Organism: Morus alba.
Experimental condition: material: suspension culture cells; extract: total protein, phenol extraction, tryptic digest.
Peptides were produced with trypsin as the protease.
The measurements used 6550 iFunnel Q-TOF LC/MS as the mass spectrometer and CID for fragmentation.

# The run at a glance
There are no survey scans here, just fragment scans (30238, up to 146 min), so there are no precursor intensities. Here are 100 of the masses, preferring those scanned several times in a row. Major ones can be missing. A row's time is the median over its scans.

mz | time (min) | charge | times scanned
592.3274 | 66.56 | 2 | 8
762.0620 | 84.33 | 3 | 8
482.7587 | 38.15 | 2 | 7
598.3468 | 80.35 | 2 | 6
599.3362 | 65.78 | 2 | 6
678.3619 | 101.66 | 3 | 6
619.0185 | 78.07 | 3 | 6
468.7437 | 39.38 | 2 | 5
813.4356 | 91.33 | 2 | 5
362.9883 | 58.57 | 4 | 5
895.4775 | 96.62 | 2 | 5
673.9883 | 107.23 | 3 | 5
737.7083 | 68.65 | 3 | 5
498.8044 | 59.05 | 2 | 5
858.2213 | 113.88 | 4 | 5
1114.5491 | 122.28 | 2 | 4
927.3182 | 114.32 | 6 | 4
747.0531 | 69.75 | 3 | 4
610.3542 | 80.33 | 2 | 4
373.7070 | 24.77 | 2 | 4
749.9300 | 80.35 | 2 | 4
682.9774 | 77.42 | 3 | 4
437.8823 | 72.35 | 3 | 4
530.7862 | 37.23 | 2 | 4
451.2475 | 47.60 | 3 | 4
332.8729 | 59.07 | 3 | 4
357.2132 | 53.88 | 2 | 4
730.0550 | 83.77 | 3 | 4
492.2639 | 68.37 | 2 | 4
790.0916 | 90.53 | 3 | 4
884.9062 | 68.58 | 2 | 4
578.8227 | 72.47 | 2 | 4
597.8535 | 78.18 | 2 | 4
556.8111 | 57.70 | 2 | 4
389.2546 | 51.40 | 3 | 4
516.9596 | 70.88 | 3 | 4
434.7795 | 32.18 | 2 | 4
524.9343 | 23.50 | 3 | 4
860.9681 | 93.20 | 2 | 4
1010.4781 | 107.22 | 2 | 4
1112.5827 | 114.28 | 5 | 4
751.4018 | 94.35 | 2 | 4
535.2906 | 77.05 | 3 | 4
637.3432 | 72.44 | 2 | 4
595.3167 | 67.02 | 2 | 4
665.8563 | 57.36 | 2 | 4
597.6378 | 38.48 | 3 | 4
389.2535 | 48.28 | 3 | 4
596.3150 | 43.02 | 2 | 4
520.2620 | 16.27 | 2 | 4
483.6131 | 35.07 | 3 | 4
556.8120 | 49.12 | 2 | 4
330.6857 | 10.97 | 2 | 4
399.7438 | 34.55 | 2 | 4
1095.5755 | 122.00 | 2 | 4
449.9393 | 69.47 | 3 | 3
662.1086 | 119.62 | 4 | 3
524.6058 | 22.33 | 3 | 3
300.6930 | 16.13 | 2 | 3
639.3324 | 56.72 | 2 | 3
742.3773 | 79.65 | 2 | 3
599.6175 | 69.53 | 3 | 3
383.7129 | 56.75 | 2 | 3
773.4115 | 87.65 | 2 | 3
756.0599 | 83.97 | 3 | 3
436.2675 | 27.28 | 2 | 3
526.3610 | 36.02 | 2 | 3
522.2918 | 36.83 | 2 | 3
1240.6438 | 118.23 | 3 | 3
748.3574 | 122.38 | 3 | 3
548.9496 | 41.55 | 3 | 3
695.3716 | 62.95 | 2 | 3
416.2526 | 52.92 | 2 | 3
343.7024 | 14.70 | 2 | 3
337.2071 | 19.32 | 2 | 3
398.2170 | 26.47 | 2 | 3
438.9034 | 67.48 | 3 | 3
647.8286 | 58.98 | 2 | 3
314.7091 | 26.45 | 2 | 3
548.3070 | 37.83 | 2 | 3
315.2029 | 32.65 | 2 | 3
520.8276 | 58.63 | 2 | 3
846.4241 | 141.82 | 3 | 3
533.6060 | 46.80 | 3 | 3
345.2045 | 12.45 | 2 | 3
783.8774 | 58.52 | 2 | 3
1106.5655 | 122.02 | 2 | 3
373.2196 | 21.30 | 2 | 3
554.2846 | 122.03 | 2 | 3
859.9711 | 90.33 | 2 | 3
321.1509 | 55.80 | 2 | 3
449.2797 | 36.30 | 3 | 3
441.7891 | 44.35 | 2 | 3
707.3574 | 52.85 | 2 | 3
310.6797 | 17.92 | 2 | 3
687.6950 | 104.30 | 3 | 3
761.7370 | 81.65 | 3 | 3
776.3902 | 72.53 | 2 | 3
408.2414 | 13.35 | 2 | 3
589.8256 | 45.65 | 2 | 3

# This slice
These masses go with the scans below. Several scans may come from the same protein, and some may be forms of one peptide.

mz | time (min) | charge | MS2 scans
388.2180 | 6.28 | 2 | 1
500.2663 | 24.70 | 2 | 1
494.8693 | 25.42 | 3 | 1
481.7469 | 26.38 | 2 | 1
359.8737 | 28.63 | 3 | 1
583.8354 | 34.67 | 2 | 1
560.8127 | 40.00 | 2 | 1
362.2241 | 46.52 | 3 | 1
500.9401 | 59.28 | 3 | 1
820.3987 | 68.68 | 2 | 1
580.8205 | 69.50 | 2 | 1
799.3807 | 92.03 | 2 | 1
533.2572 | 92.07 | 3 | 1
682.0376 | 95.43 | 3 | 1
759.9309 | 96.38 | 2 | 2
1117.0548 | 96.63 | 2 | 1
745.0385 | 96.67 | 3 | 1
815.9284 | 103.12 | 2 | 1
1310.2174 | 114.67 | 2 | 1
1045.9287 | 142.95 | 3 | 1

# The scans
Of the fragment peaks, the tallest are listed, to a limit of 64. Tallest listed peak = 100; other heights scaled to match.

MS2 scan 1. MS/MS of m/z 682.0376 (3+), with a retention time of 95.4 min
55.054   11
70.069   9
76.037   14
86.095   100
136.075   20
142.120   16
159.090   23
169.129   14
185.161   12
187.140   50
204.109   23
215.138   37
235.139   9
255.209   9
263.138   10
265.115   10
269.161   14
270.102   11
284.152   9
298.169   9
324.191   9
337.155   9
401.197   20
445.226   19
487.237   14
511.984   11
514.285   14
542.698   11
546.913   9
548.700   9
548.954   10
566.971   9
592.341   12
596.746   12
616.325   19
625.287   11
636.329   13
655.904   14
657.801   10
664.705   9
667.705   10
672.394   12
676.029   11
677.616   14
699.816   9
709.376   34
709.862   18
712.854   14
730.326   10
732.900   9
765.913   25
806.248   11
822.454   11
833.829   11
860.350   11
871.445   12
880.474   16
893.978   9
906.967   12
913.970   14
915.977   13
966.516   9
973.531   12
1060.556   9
Peptide call: LTADLIWK[Carbamyl]SPHFFNAIK [fairly high, 85%]
Protein: U2 small nuclear ribonucleoprotein A (L484_004697, W9S9M5, Morus notabilis)
Assignments: 86.095 L/I immonium, 215.138 b2, 709.376 y11(2+), 765.913 y12(2+), 159.090 W immonium, 401.197 b4, 616.325 y10(2+), 514.285 b5, 592.341 y5, 906.967 y15-NH3(2+), 871.445 y14-NH3(2+), 973.531 y8, 822.454 y13(2+), 676.029 prec-H2O(3+), 1060.556 y9

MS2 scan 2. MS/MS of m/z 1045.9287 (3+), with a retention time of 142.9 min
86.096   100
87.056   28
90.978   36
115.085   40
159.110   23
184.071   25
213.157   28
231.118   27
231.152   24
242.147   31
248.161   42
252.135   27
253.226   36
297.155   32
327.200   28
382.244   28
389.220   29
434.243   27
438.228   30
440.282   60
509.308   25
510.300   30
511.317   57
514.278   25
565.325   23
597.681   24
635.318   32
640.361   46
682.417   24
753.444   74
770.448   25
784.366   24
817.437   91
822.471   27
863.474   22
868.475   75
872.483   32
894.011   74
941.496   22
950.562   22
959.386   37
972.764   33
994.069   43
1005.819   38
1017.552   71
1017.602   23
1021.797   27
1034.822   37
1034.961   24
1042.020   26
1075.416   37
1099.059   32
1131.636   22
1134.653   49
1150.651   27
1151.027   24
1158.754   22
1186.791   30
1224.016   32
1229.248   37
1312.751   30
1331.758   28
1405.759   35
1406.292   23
Peptide call: LVNLAEIDPLASLPK[Carbamyl]LQFLSLLDNNITK [fairly high, 90%]
Protein: U2 small nuclear ribonucleoprotein A (L484_004697, W9S9M5, Morus notabilis)
Assignments: 86.096 L/I immonium, 817.437 y7, 868.475 b8, 894.011 y15(2+), 753.444 b7, 1017.552 y9, 440.282 b4, 511.317 b5, 1134.653 y20(2+), 640.361 b6, 994.069 y17(2+), 248.161 y2, 1405.759 y12, 242.147 LQ internal, 510.300 PK[Carbamyl]LQ internal, 327.200 b3, 1331.758 b13-H2O, 213.157 b2, 87.056 N immonium, 382.244 LPK[Carbamyl] internal, 770.448 PK[Carbamyl]LQFL internal, 1131.636 b11-H2O, 950.562 y16(2+)

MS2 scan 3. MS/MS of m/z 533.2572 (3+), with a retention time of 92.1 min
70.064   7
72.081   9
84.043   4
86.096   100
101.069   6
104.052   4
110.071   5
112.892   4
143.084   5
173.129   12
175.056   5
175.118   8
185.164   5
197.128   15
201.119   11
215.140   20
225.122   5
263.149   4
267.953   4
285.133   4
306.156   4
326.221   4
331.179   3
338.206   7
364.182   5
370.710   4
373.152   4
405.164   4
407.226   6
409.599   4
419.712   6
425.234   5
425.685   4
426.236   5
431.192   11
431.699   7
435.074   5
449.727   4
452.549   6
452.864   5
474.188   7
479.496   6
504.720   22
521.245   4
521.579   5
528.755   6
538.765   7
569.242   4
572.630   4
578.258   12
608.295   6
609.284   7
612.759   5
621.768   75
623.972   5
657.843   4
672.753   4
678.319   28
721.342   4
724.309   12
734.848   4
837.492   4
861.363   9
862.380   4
Peptide call: ELLSFFHDMATMR [high, 99%]
Protein: Pyruvate dehydrogenase E1 component subunit alpha-1 (L484_000057, W9SMJ1, Morus notabilis)
Assignments: 86.096 L/I immonium, 621.768 y10(2+), 678.319 y11(2+), 504.720 y8(2+), 215.140 a2, 578.258 y9(2+), 724.309 y6, 431.192 y7(2+), 861.363 y7, 175.118 y1, 338.206 b3-H2O, 609.284 y5, 110.071 H immonium, 225.122 b2-H2O, 425.234 b4-H2O, 612.759 y10-H2O(2+), 104.052 M immonium, 84.043 E-H2O immonium, 306.156 y2, 285.133 FH internal, 734.848 y12(2+), 569.242 y9-H2O(2+)

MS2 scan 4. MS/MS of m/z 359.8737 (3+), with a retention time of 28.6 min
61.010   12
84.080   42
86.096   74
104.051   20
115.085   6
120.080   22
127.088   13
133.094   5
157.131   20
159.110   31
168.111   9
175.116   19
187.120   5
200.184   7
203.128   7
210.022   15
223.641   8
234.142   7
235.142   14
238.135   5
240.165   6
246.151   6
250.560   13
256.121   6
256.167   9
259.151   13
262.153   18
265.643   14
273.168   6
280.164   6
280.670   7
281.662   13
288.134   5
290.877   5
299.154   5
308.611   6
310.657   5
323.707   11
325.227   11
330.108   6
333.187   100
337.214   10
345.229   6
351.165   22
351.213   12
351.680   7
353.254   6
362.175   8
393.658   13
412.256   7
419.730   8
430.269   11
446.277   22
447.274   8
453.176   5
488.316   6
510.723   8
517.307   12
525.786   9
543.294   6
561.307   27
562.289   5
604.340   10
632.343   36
Peptide call: KITSMAIASR [high, 99%]
Protein: At4g15545-like C-terminal domain-containing protein (L484_016259, W9REQ7, Morus notabilis)
Assignments: 333.187 y3, 86.096 L/I immonium, 84.080 K-NH3 immonium, 632.343 b6, 561.307 b5, 446.277 y4, 104.051 M immonium, 175.116 y1, 262.153 y2, 517.307 y5, 430.269 b4, 325.227 b3-H2O, 256.167 AIA internal, 223.641 y4(2+), 412.256 b4-H2O, 543.294 b5-H2O

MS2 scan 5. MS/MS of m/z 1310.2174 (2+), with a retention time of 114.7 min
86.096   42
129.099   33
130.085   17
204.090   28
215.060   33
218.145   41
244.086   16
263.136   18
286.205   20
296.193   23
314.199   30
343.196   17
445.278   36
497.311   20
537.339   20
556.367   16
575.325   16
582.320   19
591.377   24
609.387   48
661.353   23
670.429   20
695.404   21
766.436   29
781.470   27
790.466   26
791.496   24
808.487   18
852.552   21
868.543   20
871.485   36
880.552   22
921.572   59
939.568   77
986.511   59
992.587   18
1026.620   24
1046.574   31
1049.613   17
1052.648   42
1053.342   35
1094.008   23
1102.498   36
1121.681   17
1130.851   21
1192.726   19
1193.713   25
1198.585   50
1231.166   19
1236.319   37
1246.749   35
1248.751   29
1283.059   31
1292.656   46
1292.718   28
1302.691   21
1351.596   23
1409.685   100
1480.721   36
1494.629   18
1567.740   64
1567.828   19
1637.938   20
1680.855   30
Peptide call: TVLLSIQALLSAPNPDDPLSENIAK [fairly high, 90%]
Protein: E2 ubiquitin-conjugating enzyme (L484_004811, W9RHZ4, Morus notabilis)
Assignments: 1409.685 y13, 1567.740 y15, 921.572 b9-H2O, 986.511 y9, 1198.585 y11, 609.387 b6-H2O, 86.096 L/I immonium, 445.278 y4, 1480.721 y14, 871.485 y8, 1680.855 y16, 1193.713 b12-NH3, 296.193 b3-H2O, 661.353 y6, 1192.726 b12-H2O, 808.487 b8-H2O, 130.085 y1-NH3, 1121.681 b11-H2O

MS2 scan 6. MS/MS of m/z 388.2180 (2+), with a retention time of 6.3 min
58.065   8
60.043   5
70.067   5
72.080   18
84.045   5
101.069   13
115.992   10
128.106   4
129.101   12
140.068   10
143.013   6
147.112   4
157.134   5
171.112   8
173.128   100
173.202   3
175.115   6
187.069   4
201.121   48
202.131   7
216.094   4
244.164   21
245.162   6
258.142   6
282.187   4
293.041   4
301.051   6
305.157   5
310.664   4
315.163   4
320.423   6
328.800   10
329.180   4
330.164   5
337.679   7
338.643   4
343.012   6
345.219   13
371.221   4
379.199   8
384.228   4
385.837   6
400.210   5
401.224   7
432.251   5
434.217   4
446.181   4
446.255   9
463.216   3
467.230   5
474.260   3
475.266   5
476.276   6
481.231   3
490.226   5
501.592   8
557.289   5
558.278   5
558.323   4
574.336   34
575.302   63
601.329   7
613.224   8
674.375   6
Peptide call: TVETTPK [fairly high, 90%]
Protein: Pyruvate dehydrogenase E1 component subunit alpha-1 (L484_000057, W9SMJ1, Morus notabilis)
Assignments: 173.128 a2, 575.302 y5, 201.121 b2, 244.164 y2, 72.080 V immonium, 345.219 y3, 129.101 y1-H2O, 446.255 y4, 674.375 y6, 558.278 y5-NH3, 330.164 b3, 84.045 E-H2O immonium, 70.067 P immonium, 557.289 y5-H2O, 147.112 y1, 329.180 y6-NH3(2+)

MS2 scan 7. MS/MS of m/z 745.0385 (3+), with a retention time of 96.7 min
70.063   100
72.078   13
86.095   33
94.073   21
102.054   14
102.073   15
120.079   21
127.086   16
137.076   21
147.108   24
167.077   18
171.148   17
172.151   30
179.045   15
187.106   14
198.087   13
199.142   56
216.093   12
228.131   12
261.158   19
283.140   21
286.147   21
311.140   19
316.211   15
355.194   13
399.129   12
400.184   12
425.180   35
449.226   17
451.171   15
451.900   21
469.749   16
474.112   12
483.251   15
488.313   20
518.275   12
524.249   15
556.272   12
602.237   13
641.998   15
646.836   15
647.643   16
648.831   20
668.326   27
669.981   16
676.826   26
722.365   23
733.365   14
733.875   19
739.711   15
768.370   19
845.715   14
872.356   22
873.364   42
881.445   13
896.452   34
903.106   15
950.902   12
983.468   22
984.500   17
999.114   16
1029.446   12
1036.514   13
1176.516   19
Peptide call: YFNVMILGPSQSPYEGGVFK [fairly high, 90%]
Protein: E2 ubiquitin-conjugating enzyme (L484_004811, W9RHZ4, Morus notabilis)
Assignments: 70.063 P immonium, 425.180 b3, 896.452 y8, 86.095 L/I immonium, 676.826 y13(2+), 983.468 y9, 120.079 F immonium, 283.140 a2, 768.370 b6, 311.140 b2, 524.249 b4, 102.054 E immonium, 733.365 y14(2+), 881.445 b7, 355.194 LGPS internal, 72.078 V immonium, 556.272 y10(2+), 400.184 PSQS internal

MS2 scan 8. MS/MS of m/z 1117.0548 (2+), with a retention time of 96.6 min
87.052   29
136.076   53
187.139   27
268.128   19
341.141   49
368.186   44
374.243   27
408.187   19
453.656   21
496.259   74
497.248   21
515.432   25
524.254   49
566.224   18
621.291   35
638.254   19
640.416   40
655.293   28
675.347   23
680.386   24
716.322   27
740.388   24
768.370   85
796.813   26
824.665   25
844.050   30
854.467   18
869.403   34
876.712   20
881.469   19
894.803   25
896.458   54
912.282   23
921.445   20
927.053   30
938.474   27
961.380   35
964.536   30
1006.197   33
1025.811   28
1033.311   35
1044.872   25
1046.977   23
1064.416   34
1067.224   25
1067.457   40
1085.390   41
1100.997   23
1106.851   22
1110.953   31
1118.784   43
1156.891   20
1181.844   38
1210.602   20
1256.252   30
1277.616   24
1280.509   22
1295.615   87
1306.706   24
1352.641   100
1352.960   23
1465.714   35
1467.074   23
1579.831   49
The same neutral mass as scan 7, in a different charge state and at about the same time. The peaks in common include that scan's b4, b6 and y8.
Peptide call: YFNVMILGPSQSPYEGGVFK [fairly high, 90%]
Protein: E2 ubiquitin-conjugating enzyme (L484_004811, W9RHZ4, Morus notabilis)
Assignments: 1352.641 y13, 1295.615 y12, 768.370 b6, 896.458 y8, 136.076 Y immonium, 524.254 b4, 1465.714 y14, 655.293 b5, 938.474 b8, 1277.616 y12-H2O, 921.445 b8-NH3, 638.254 b5-NH3, 881.469 b7

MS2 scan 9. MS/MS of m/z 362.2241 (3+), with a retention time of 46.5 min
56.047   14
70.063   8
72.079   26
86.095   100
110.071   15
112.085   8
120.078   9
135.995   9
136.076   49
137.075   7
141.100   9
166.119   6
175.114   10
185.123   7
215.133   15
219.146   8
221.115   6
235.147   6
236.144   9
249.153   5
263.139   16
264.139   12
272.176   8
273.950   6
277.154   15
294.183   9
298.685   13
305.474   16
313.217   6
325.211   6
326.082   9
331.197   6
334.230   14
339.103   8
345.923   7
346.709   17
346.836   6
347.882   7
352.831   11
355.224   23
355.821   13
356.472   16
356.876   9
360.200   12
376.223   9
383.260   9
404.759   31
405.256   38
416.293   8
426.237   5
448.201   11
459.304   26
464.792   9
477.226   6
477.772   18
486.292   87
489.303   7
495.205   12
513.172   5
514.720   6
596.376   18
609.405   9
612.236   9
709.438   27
Peptide call: LYVIHK[Carbamyl]LR [fairly high, 85%]
Protein: U2 small nuclear ribonucleoprotein A (L484_004697, W9S9M5, Morus notabilis)
Assignments: 86.095 L/I immonium, 486.292 y7(2+), 136.076 Y immonium, 404.759 y6(2+), 709.438 y5, 459.304 y3, 72.079 V immonium, 355.224 y5(2+), 477.772 y7-NH3(2+), 346.709 y5-NH3(2+), 263.139 YV internal, 277.154 b2, 110.071 H immonium, 298.685 y4(2+), 376.223 b3, 112.085 R-NH3 immonium, 489.303 b4

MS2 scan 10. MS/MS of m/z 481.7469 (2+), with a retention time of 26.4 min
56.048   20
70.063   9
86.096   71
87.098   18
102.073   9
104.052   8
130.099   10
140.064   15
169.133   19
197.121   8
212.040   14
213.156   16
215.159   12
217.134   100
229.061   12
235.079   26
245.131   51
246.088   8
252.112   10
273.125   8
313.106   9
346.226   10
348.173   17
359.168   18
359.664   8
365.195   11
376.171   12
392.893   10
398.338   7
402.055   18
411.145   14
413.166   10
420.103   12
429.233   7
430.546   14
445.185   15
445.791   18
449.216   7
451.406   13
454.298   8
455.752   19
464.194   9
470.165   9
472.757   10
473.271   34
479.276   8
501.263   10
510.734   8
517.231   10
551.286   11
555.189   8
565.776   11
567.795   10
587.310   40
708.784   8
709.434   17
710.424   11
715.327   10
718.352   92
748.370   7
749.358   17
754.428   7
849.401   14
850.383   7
Peptide call: LMMNPQTK [high, 98%]
Protein: Heterogeneous nuclear ribonucleoprotein Q (L484_008031, W9QJ30, Morus notabilis)
Assignments: 217.134 a2, 718.352 y6, 86.096 L/I immonium, 245.131 b2, 587.310 y5, 473.271 y4, 348.173 a3, 849.401 y7, 376.171 b3, 715.327 b6, 70.063 P immonium, 104.052 M immonium, 246.088 MN internal

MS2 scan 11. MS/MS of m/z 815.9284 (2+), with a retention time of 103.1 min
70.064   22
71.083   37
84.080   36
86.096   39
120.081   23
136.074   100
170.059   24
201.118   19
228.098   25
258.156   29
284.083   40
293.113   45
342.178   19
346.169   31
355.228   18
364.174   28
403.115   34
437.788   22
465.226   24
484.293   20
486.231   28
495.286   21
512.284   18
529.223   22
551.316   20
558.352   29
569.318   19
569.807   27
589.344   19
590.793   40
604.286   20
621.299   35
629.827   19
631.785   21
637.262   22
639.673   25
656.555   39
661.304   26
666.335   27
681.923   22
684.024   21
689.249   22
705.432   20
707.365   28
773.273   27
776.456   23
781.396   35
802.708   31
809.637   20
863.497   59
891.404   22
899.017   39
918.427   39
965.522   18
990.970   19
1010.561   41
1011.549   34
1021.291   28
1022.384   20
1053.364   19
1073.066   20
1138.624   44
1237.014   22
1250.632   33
Peptide call: LSYEQFSAFLANIK [fairly high, 90%]
Protein: At4g15545-like C-terminal domain-containing protein (L484_016259, W9REQ7, Morus notabilis)
Assignments: 136.074 Y immonium, 863.497 y8, 1138.624 y10, 1010.561 y9, 86.096 L/I immonium, 84.080 K-NH3 immonium, 621.299 b5, 1250.632 y11-NH3, 558.352 y5, 707.365 y12-NH3(2+), 569.807 y10(2+), 776.456 y7, 120.081 F immonium, 705.432 y6

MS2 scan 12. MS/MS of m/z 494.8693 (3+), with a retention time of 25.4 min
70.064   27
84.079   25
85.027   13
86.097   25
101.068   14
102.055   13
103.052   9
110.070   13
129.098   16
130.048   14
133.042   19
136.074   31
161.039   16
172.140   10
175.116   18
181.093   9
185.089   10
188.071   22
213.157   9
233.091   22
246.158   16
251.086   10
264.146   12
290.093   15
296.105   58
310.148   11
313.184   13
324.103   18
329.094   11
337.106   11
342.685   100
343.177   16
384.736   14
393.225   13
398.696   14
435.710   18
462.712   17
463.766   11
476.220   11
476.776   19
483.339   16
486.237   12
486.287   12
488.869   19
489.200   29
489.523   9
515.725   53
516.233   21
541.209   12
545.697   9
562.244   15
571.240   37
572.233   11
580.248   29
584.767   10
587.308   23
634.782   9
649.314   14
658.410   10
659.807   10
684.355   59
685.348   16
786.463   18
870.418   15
Peptide call: C[Carbamidomethyl]YEC[Carbamidomethyl]GEPGHFAR [high, 99%]
Protein: Serine/arginine-rich splicing factor 7 (L484_019856, W9SK82, Morus notabilis)
Assignments: 342.685 y6(2+), 684.355 y6, 296.105 a2, 515.725 y9(2+), 571.240 y10-H2O(2+), 136.074 Y immonium, 489.200 prec-NH3(3+), 580.248 y10(2+), 70.064 P immonium, 587.308 y5, 133.042 a1, 488.869 prec-H2O(3+), 324.103 b2, 175.116 y1, 435.710 y8(2+), 246.158 y2, 870.418 y8, 398.696 y7-NH3(2+), 393.225 y3, 102.055 E immonium, 110.070 H immonium, 545.697 b9(2+)

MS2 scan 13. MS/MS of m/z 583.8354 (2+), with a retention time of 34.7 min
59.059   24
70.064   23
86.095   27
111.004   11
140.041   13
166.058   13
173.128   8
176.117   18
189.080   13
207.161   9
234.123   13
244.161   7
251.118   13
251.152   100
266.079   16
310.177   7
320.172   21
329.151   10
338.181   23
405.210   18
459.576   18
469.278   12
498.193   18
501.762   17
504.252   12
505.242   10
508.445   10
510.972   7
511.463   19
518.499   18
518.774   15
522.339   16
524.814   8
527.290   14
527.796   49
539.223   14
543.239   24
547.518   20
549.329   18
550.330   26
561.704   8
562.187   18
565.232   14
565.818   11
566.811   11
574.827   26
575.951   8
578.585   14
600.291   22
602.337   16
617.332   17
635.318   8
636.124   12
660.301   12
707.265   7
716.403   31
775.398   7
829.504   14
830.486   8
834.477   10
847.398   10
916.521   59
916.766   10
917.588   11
Peptide call: LHSLVLTNNR [high, 99%]
Protein: U2 small nuclear ribonucleoprotein A (L484_004697, W9S9M5, Morus notabilis)
Assignments: 251.152 b2, 916.521 y8, 716.403 y6, 86.095 L/I immonium, 574.827 prec-H2O(2+), 550.330 b5, 338.181 b3, 320.172 b3-H2O, 617.332 y5, 522.339 a5, 518.774 y9-NH3(2+), 527.290 y9(2+), 829.504 y7, 504.252 y4

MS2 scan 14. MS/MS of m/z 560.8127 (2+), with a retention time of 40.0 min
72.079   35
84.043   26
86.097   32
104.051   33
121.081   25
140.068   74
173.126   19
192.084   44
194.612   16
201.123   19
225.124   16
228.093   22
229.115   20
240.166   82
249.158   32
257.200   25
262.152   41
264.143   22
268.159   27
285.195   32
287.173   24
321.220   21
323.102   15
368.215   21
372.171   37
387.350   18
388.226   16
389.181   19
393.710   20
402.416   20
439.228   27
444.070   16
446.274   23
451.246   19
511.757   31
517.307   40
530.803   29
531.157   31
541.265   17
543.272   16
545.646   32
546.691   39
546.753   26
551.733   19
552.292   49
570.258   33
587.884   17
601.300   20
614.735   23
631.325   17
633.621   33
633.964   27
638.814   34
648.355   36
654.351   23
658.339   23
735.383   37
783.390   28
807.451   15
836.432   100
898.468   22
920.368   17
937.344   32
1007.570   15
Compared with scan 4, this peptide measures about 43.01 Da heavier. Shared peaks include scan 4's y2, y4 and y5.
Peptide call: K[Carbamyl]ITSMAIASR [fairly high, 90%]
Protein: At4g15545-like C-terminal domain-containing protein (L484_016259, W9REQ7, Morus notabilis)
Assignments: 836.432 y8, 262.152 y2, 517.307 y5, 735.383 y7, 648.355 y6, 104.051 M immonium, 285.195 b2, 86.097 L/I immonium, 257.200 a2, 446.274 y4, 631.325 y6-NH3

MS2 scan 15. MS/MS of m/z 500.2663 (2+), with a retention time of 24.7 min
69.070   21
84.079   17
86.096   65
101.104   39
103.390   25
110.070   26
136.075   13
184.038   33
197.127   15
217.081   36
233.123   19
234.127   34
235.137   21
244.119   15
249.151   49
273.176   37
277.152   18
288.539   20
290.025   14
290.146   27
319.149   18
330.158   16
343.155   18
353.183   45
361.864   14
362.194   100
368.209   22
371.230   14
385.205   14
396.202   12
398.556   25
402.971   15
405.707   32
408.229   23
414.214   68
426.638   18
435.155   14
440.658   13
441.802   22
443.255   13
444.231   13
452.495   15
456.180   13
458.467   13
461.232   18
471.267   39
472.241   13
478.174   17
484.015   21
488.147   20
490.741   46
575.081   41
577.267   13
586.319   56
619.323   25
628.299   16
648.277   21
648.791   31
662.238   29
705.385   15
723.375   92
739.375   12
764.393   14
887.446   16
Peptide call: IYHPNIDK [low, 60%]
Protein: E2 ubiquitin-conjugating enzyme (L484_004811, W9RHZ4, Morus notabilis), if the peptide is right
Assignments: 362.194 y6(2+), 723.375 y6, 414.214 b3, 86.096 L/I immonium, 586.319 y5, 353.183 y6-H2O(2+), 110.070 H immonium, 277.152 b2, 472.241 y4-NH3, 136.075 Y immonium, 396.202 b3-H2O

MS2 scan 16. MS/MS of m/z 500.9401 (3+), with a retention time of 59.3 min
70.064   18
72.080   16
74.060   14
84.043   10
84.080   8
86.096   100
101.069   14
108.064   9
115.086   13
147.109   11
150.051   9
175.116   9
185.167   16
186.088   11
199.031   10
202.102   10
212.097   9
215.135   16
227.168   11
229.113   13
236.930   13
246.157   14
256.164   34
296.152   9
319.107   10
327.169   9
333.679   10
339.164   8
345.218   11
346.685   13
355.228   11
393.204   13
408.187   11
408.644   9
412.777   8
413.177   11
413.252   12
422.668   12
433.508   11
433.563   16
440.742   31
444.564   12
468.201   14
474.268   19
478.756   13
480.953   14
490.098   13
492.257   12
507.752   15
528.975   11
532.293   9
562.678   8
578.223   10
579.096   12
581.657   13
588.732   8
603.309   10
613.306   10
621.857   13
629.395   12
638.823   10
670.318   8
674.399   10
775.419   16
Peptide call: AAIVNSQTLEEVAR [high, 99%]
Protein: U2 small nuclear ribonucleoprotein A (L484_004697, W9S9M5, Morus notabilis)
Assignments: 86.096 L/I immonium, 256.164 b3, 474.268 y4, 72.080 V immonium, 507.752 y9-H2O(2+), 101.069 Q immonium, 74.060 T immonium, 246.157 y2, 115.086 a2, 345.218 y3, 355.228 b4, 84.043 E-H2O immonium, 603.309 y5, 175.116 y1

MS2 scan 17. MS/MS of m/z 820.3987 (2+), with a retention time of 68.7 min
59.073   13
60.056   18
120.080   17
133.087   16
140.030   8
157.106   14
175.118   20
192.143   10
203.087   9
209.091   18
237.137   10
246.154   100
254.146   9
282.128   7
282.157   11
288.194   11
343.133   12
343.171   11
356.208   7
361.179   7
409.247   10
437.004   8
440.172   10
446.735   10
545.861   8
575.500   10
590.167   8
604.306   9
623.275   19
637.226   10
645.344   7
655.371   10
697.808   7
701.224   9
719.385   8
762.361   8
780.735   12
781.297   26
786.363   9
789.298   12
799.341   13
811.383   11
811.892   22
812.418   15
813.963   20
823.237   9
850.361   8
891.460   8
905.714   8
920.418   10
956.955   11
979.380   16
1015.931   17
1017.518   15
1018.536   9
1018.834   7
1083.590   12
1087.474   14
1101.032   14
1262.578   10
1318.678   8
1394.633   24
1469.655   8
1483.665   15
Peptide call: RPPGYAFIDFDDAR [fairly high, 90%]
Protein: Serine/arginine-rich splicing factor 7 (L484_019856, W9SK82, Morus notabilis)
Assignments: 246.154 y2, 1394.633 b12, 811.892 prec-NH3(2+), 175.118 y1, 623.275 y5, 120.080 F immonium, 1017.518 b9, 1483.665 y13, 157.106 y1-H2O, 343.171 y3-H2O, 811.383 prec-H2O(2+), 1262.578 b11-NH3, 237.137 b2-NH3, 361.179 y3, 697.808 b12(2+)

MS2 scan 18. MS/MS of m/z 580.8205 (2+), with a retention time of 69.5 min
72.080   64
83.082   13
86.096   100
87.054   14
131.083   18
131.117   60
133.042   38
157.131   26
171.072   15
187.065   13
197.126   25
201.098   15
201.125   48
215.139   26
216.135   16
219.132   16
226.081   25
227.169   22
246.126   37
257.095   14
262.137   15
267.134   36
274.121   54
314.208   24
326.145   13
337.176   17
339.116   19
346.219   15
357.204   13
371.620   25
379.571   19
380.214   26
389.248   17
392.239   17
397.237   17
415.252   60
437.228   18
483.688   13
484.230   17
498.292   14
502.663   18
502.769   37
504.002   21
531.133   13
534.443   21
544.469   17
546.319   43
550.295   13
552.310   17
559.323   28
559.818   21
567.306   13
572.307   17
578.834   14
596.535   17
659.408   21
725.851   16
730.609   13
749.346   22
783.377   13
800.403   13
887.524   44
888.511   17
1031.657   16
Peptide call: IC[Carbamidomethyl]LDILK[Carbamyl]DK [medium, 70%]; or IC[Carbamidomethyl]LDILKDK[Carbamyl] [very low, 20%]
Protein: E2 ubiquitin-conjugating enzyme (L484_004811, W9RHZ4, Morus notabilis)
Assignments for the first candidate: 86.096 L/I immonium, 274.121 b2, 887.524 y7, 546.319 y4, 133.042 C(cam) immonium, 246.126 a2, 659.408 y5, 484.230 b4-H2O, 572.307 prec-NH3(2+), 262.137 y2

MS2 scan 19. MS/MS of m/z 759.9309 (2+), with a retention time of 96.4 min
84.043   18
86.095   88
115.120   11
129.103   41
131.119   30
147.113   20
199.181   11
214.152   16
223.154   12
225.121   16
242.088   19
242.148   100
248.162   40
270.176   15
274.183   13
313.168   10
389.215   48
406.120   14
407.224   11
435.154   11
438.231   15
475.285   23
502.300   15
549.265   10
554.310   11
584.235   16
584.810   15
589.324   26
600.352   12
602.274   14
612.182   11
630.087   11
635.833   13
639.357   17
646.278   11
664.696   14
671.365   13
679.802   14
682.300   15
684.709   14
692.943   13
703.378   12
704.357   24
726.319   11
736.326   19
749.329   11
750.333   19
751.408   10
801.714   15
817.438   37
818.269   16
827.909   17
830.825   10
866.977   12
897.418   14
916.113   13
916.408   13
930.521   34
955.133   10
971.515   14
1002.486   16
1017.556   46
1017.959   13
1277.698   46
Against scan 2, this peptide measures about 1616.92 Da lighter. The peaks in common include scan 2's y2, y7 and y9.
Peptide call: LQFLSLLDNNITK [high, 99%]
Protein: U2 small nuclear ribonucleoprotein A (L484_004697, W9S9M5, Morus notabilis)
Assignments: 242.148 b2, 86.095 L/I immonium, 389.215 b3, 1277.698 y11, 1017.556 y9, 129.103 y1-H2O, 248.162 y2, 817.438 y7, 930.521 b8, 589.324 b5, 704.357 y6, 475.285 y4, 147.113 y1, 84.043 Q-NH3 immonium, 639.357 y11(2+), 214.152 a2, 225.121 b2-NH3, 502.300 b4, 703.378 y12(2+), 751.408 prec-NH3(2+)

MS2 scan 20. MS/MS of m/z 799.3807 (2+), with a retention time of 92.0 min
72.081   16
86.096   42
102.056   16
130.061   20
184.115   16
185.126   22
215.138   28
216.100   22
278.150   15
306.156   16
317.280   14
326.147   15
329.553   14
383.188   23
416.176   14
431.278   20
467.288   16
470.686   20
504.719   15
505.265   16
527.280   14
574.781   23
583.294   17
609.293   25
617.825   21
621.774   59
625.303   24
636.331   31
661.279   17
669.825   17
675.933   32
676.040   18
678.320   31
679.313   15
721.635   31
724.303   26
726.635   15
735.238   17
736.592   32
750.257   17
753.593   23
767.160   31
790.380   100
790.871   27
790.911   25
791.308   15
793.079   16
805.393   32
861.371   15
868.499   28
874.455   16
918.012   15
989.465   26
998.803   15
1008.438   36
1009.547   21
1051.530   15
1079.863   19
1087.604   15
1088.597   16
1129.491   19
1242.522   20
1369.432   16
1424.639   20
Same neutral mass as scan 3, in a different charge state and at about the same time. The peaks in common include scan 3's y2, y5, y6, y7, y8(2+), y10(2+) and y11(2+).
Peptide call: ELLSFFHDMATMR [high, 99%]
Protein: Pyruvate dehydrogenase E1 component subunit alpha-1 (L484_000057, W9SMJ1, Morus notabilis)
Assignments: 790.380 prec-H2O(2+), 621.774 y10(2+), 86.096 L/I immonium, 1008.438 y8, 678.320 y11(2+), 215.138 a2, 790.871 prec-NH3(2+), 989.465 b8, 724.303 y6, 609.293 y5, 1242.522 y10, 306.156 y2, 102.056 a1, 874.455 b7, 504.719 y8(2+), 861.371 y7

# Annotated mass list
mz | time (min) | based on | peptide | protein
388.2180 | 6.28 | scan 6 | TVETTPK | Pyruvate dehydrogenase E1 component subunit alpha-1 (W9SMJ1)
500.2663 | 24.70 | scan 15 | IYHPNIDK (uncertain) | E2 ubiquitin-conjugating enzyme (W9RHZ4), if the peptide is right
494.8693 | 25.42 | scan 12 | C[Carbamidomethyl]YEC[Carbamidomethyl]GEPGHFAR | Serine/arginine-rich splicing factor 7 (W9SK82)
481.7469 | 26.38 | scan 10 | LMMNPQTK | Heterogeneous nuclear ribonucleoprotein Q (W9QJ30)
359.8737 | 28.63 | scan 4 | KITSMAIASR | At4g15545-like C-terminal domain-containing protein (W9REQ7)
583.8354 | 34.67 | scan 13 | LHSLVLTNNR | U2 small nuclear ribonucleoprotein A (W9S9M5)
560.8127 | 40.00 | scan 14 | K[Carbamyl]ITSMAIASR | At4g15545-like C-terminal domain-containing protein (W9REQ7)
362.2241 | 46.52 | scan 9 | LYVIHK[Carbamyl]LR | U2 small nuclear ribonucleoprotein A (W9S9M5)
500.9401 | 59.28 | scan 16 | AAIVNSQTLEEVAR | U2 small nuclear ribonucleoprotein A (W9S9M5)
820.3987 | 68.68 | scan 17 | RPPGYAFIDFDDAR | Serine/arginine-rich splicing factor 7 (W9SK82)
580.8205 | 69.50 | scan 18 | IC[Carbamidomethyl]LDILK[Carbamyl]DK (site uncertain) | E2 ubiquitin-conjugating enzyme (W9RHZ4)
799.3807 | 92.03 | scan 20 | ELLSFFHDMATMR | Pyruvate dehydrogenase E1 component subunit alpha-1 (W9SMJ1)
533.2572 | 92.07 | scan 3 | ELLSFFHDMATMR | Pyruvate dehydrogenase E1 component subunit alpha-1 (W9SMJ1)
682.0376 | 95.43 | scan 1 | LTADLIWK[Carbamyl]SPHFFNAIK | U2 small nuclear ribonucleoprotein A (W9S9M5)
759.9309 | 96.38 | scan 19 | LQFLSLLDNNITK | U2 small nuclear ribonucleoprotein A (W9S9M5)
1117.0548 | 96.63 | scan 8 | YFNVMILGPSQSPYEGGVFK | E2 ubiquitin-conjugating enzyme (W9RHZ4)
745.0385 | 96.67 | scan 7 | YFNVMILGPSQSPYEGGVFK | E2 ubiquitin-conjugating enzyme (W9RHZ4)
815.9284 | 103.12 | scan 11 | LSYEQFSAFLANIK | At4g15545-like C-terminal domain-containing protein (W9REQ7)
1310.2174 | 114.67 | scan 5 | TVLLSIQALLSAPNPDDPLSENIAK | E2 ubiquitin-conjugating enzyme (W9RHZ4)
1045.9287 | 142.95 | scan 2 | LVNLAEIDPLASLPK[Carbamyl]LQFLSLLDNNITK | U2 small nuclear ribonucleoprotein A (W9S9M5)

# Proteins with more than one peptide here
- Scans 1, 2, 9, 13, 16 and 19: 6 peptides of U2 small nuclear ribonucleoprotein A (L484_004697, W9S9M5, Morus notabilis). These scans cover residues 4-20, 90-127, 133-140 and 215-228 of its 315 residues.
- Scans 3, 6 and 20: 2 peptides of Pyruvate dehydrogenase E1 component subunit alpha-1 (L484_000057, W9SMJ1, Morus notabilis). These scans cover residues 65-84 of its 251 residues.
- Scans 4, 11 and 14: 2 peptides of At4g15545-like C-terminal domain-containing protein (L484_016259, W9REQ7, Morus notabilis). These scans cover residues 39-48 and 289-302 of its 342 residues.
- Scans 5, 7, 8 and 18: 3 peptides of E2 ubiquitin-conjugating enzyme (L484_004811, W9RHZ4, Morus notabilis). These scans cover residues 36-55, 88-96 and 105-129 of its 153 residues. Scan 15 may belong here too.
- Scans 12 and 17: 2 peptides of Serine/arginine-rich splicing factor 7 (L484_019856, W9SK82, Morus notabilis). These scans cover residues 36-49 and 99-110 of its 187 residues.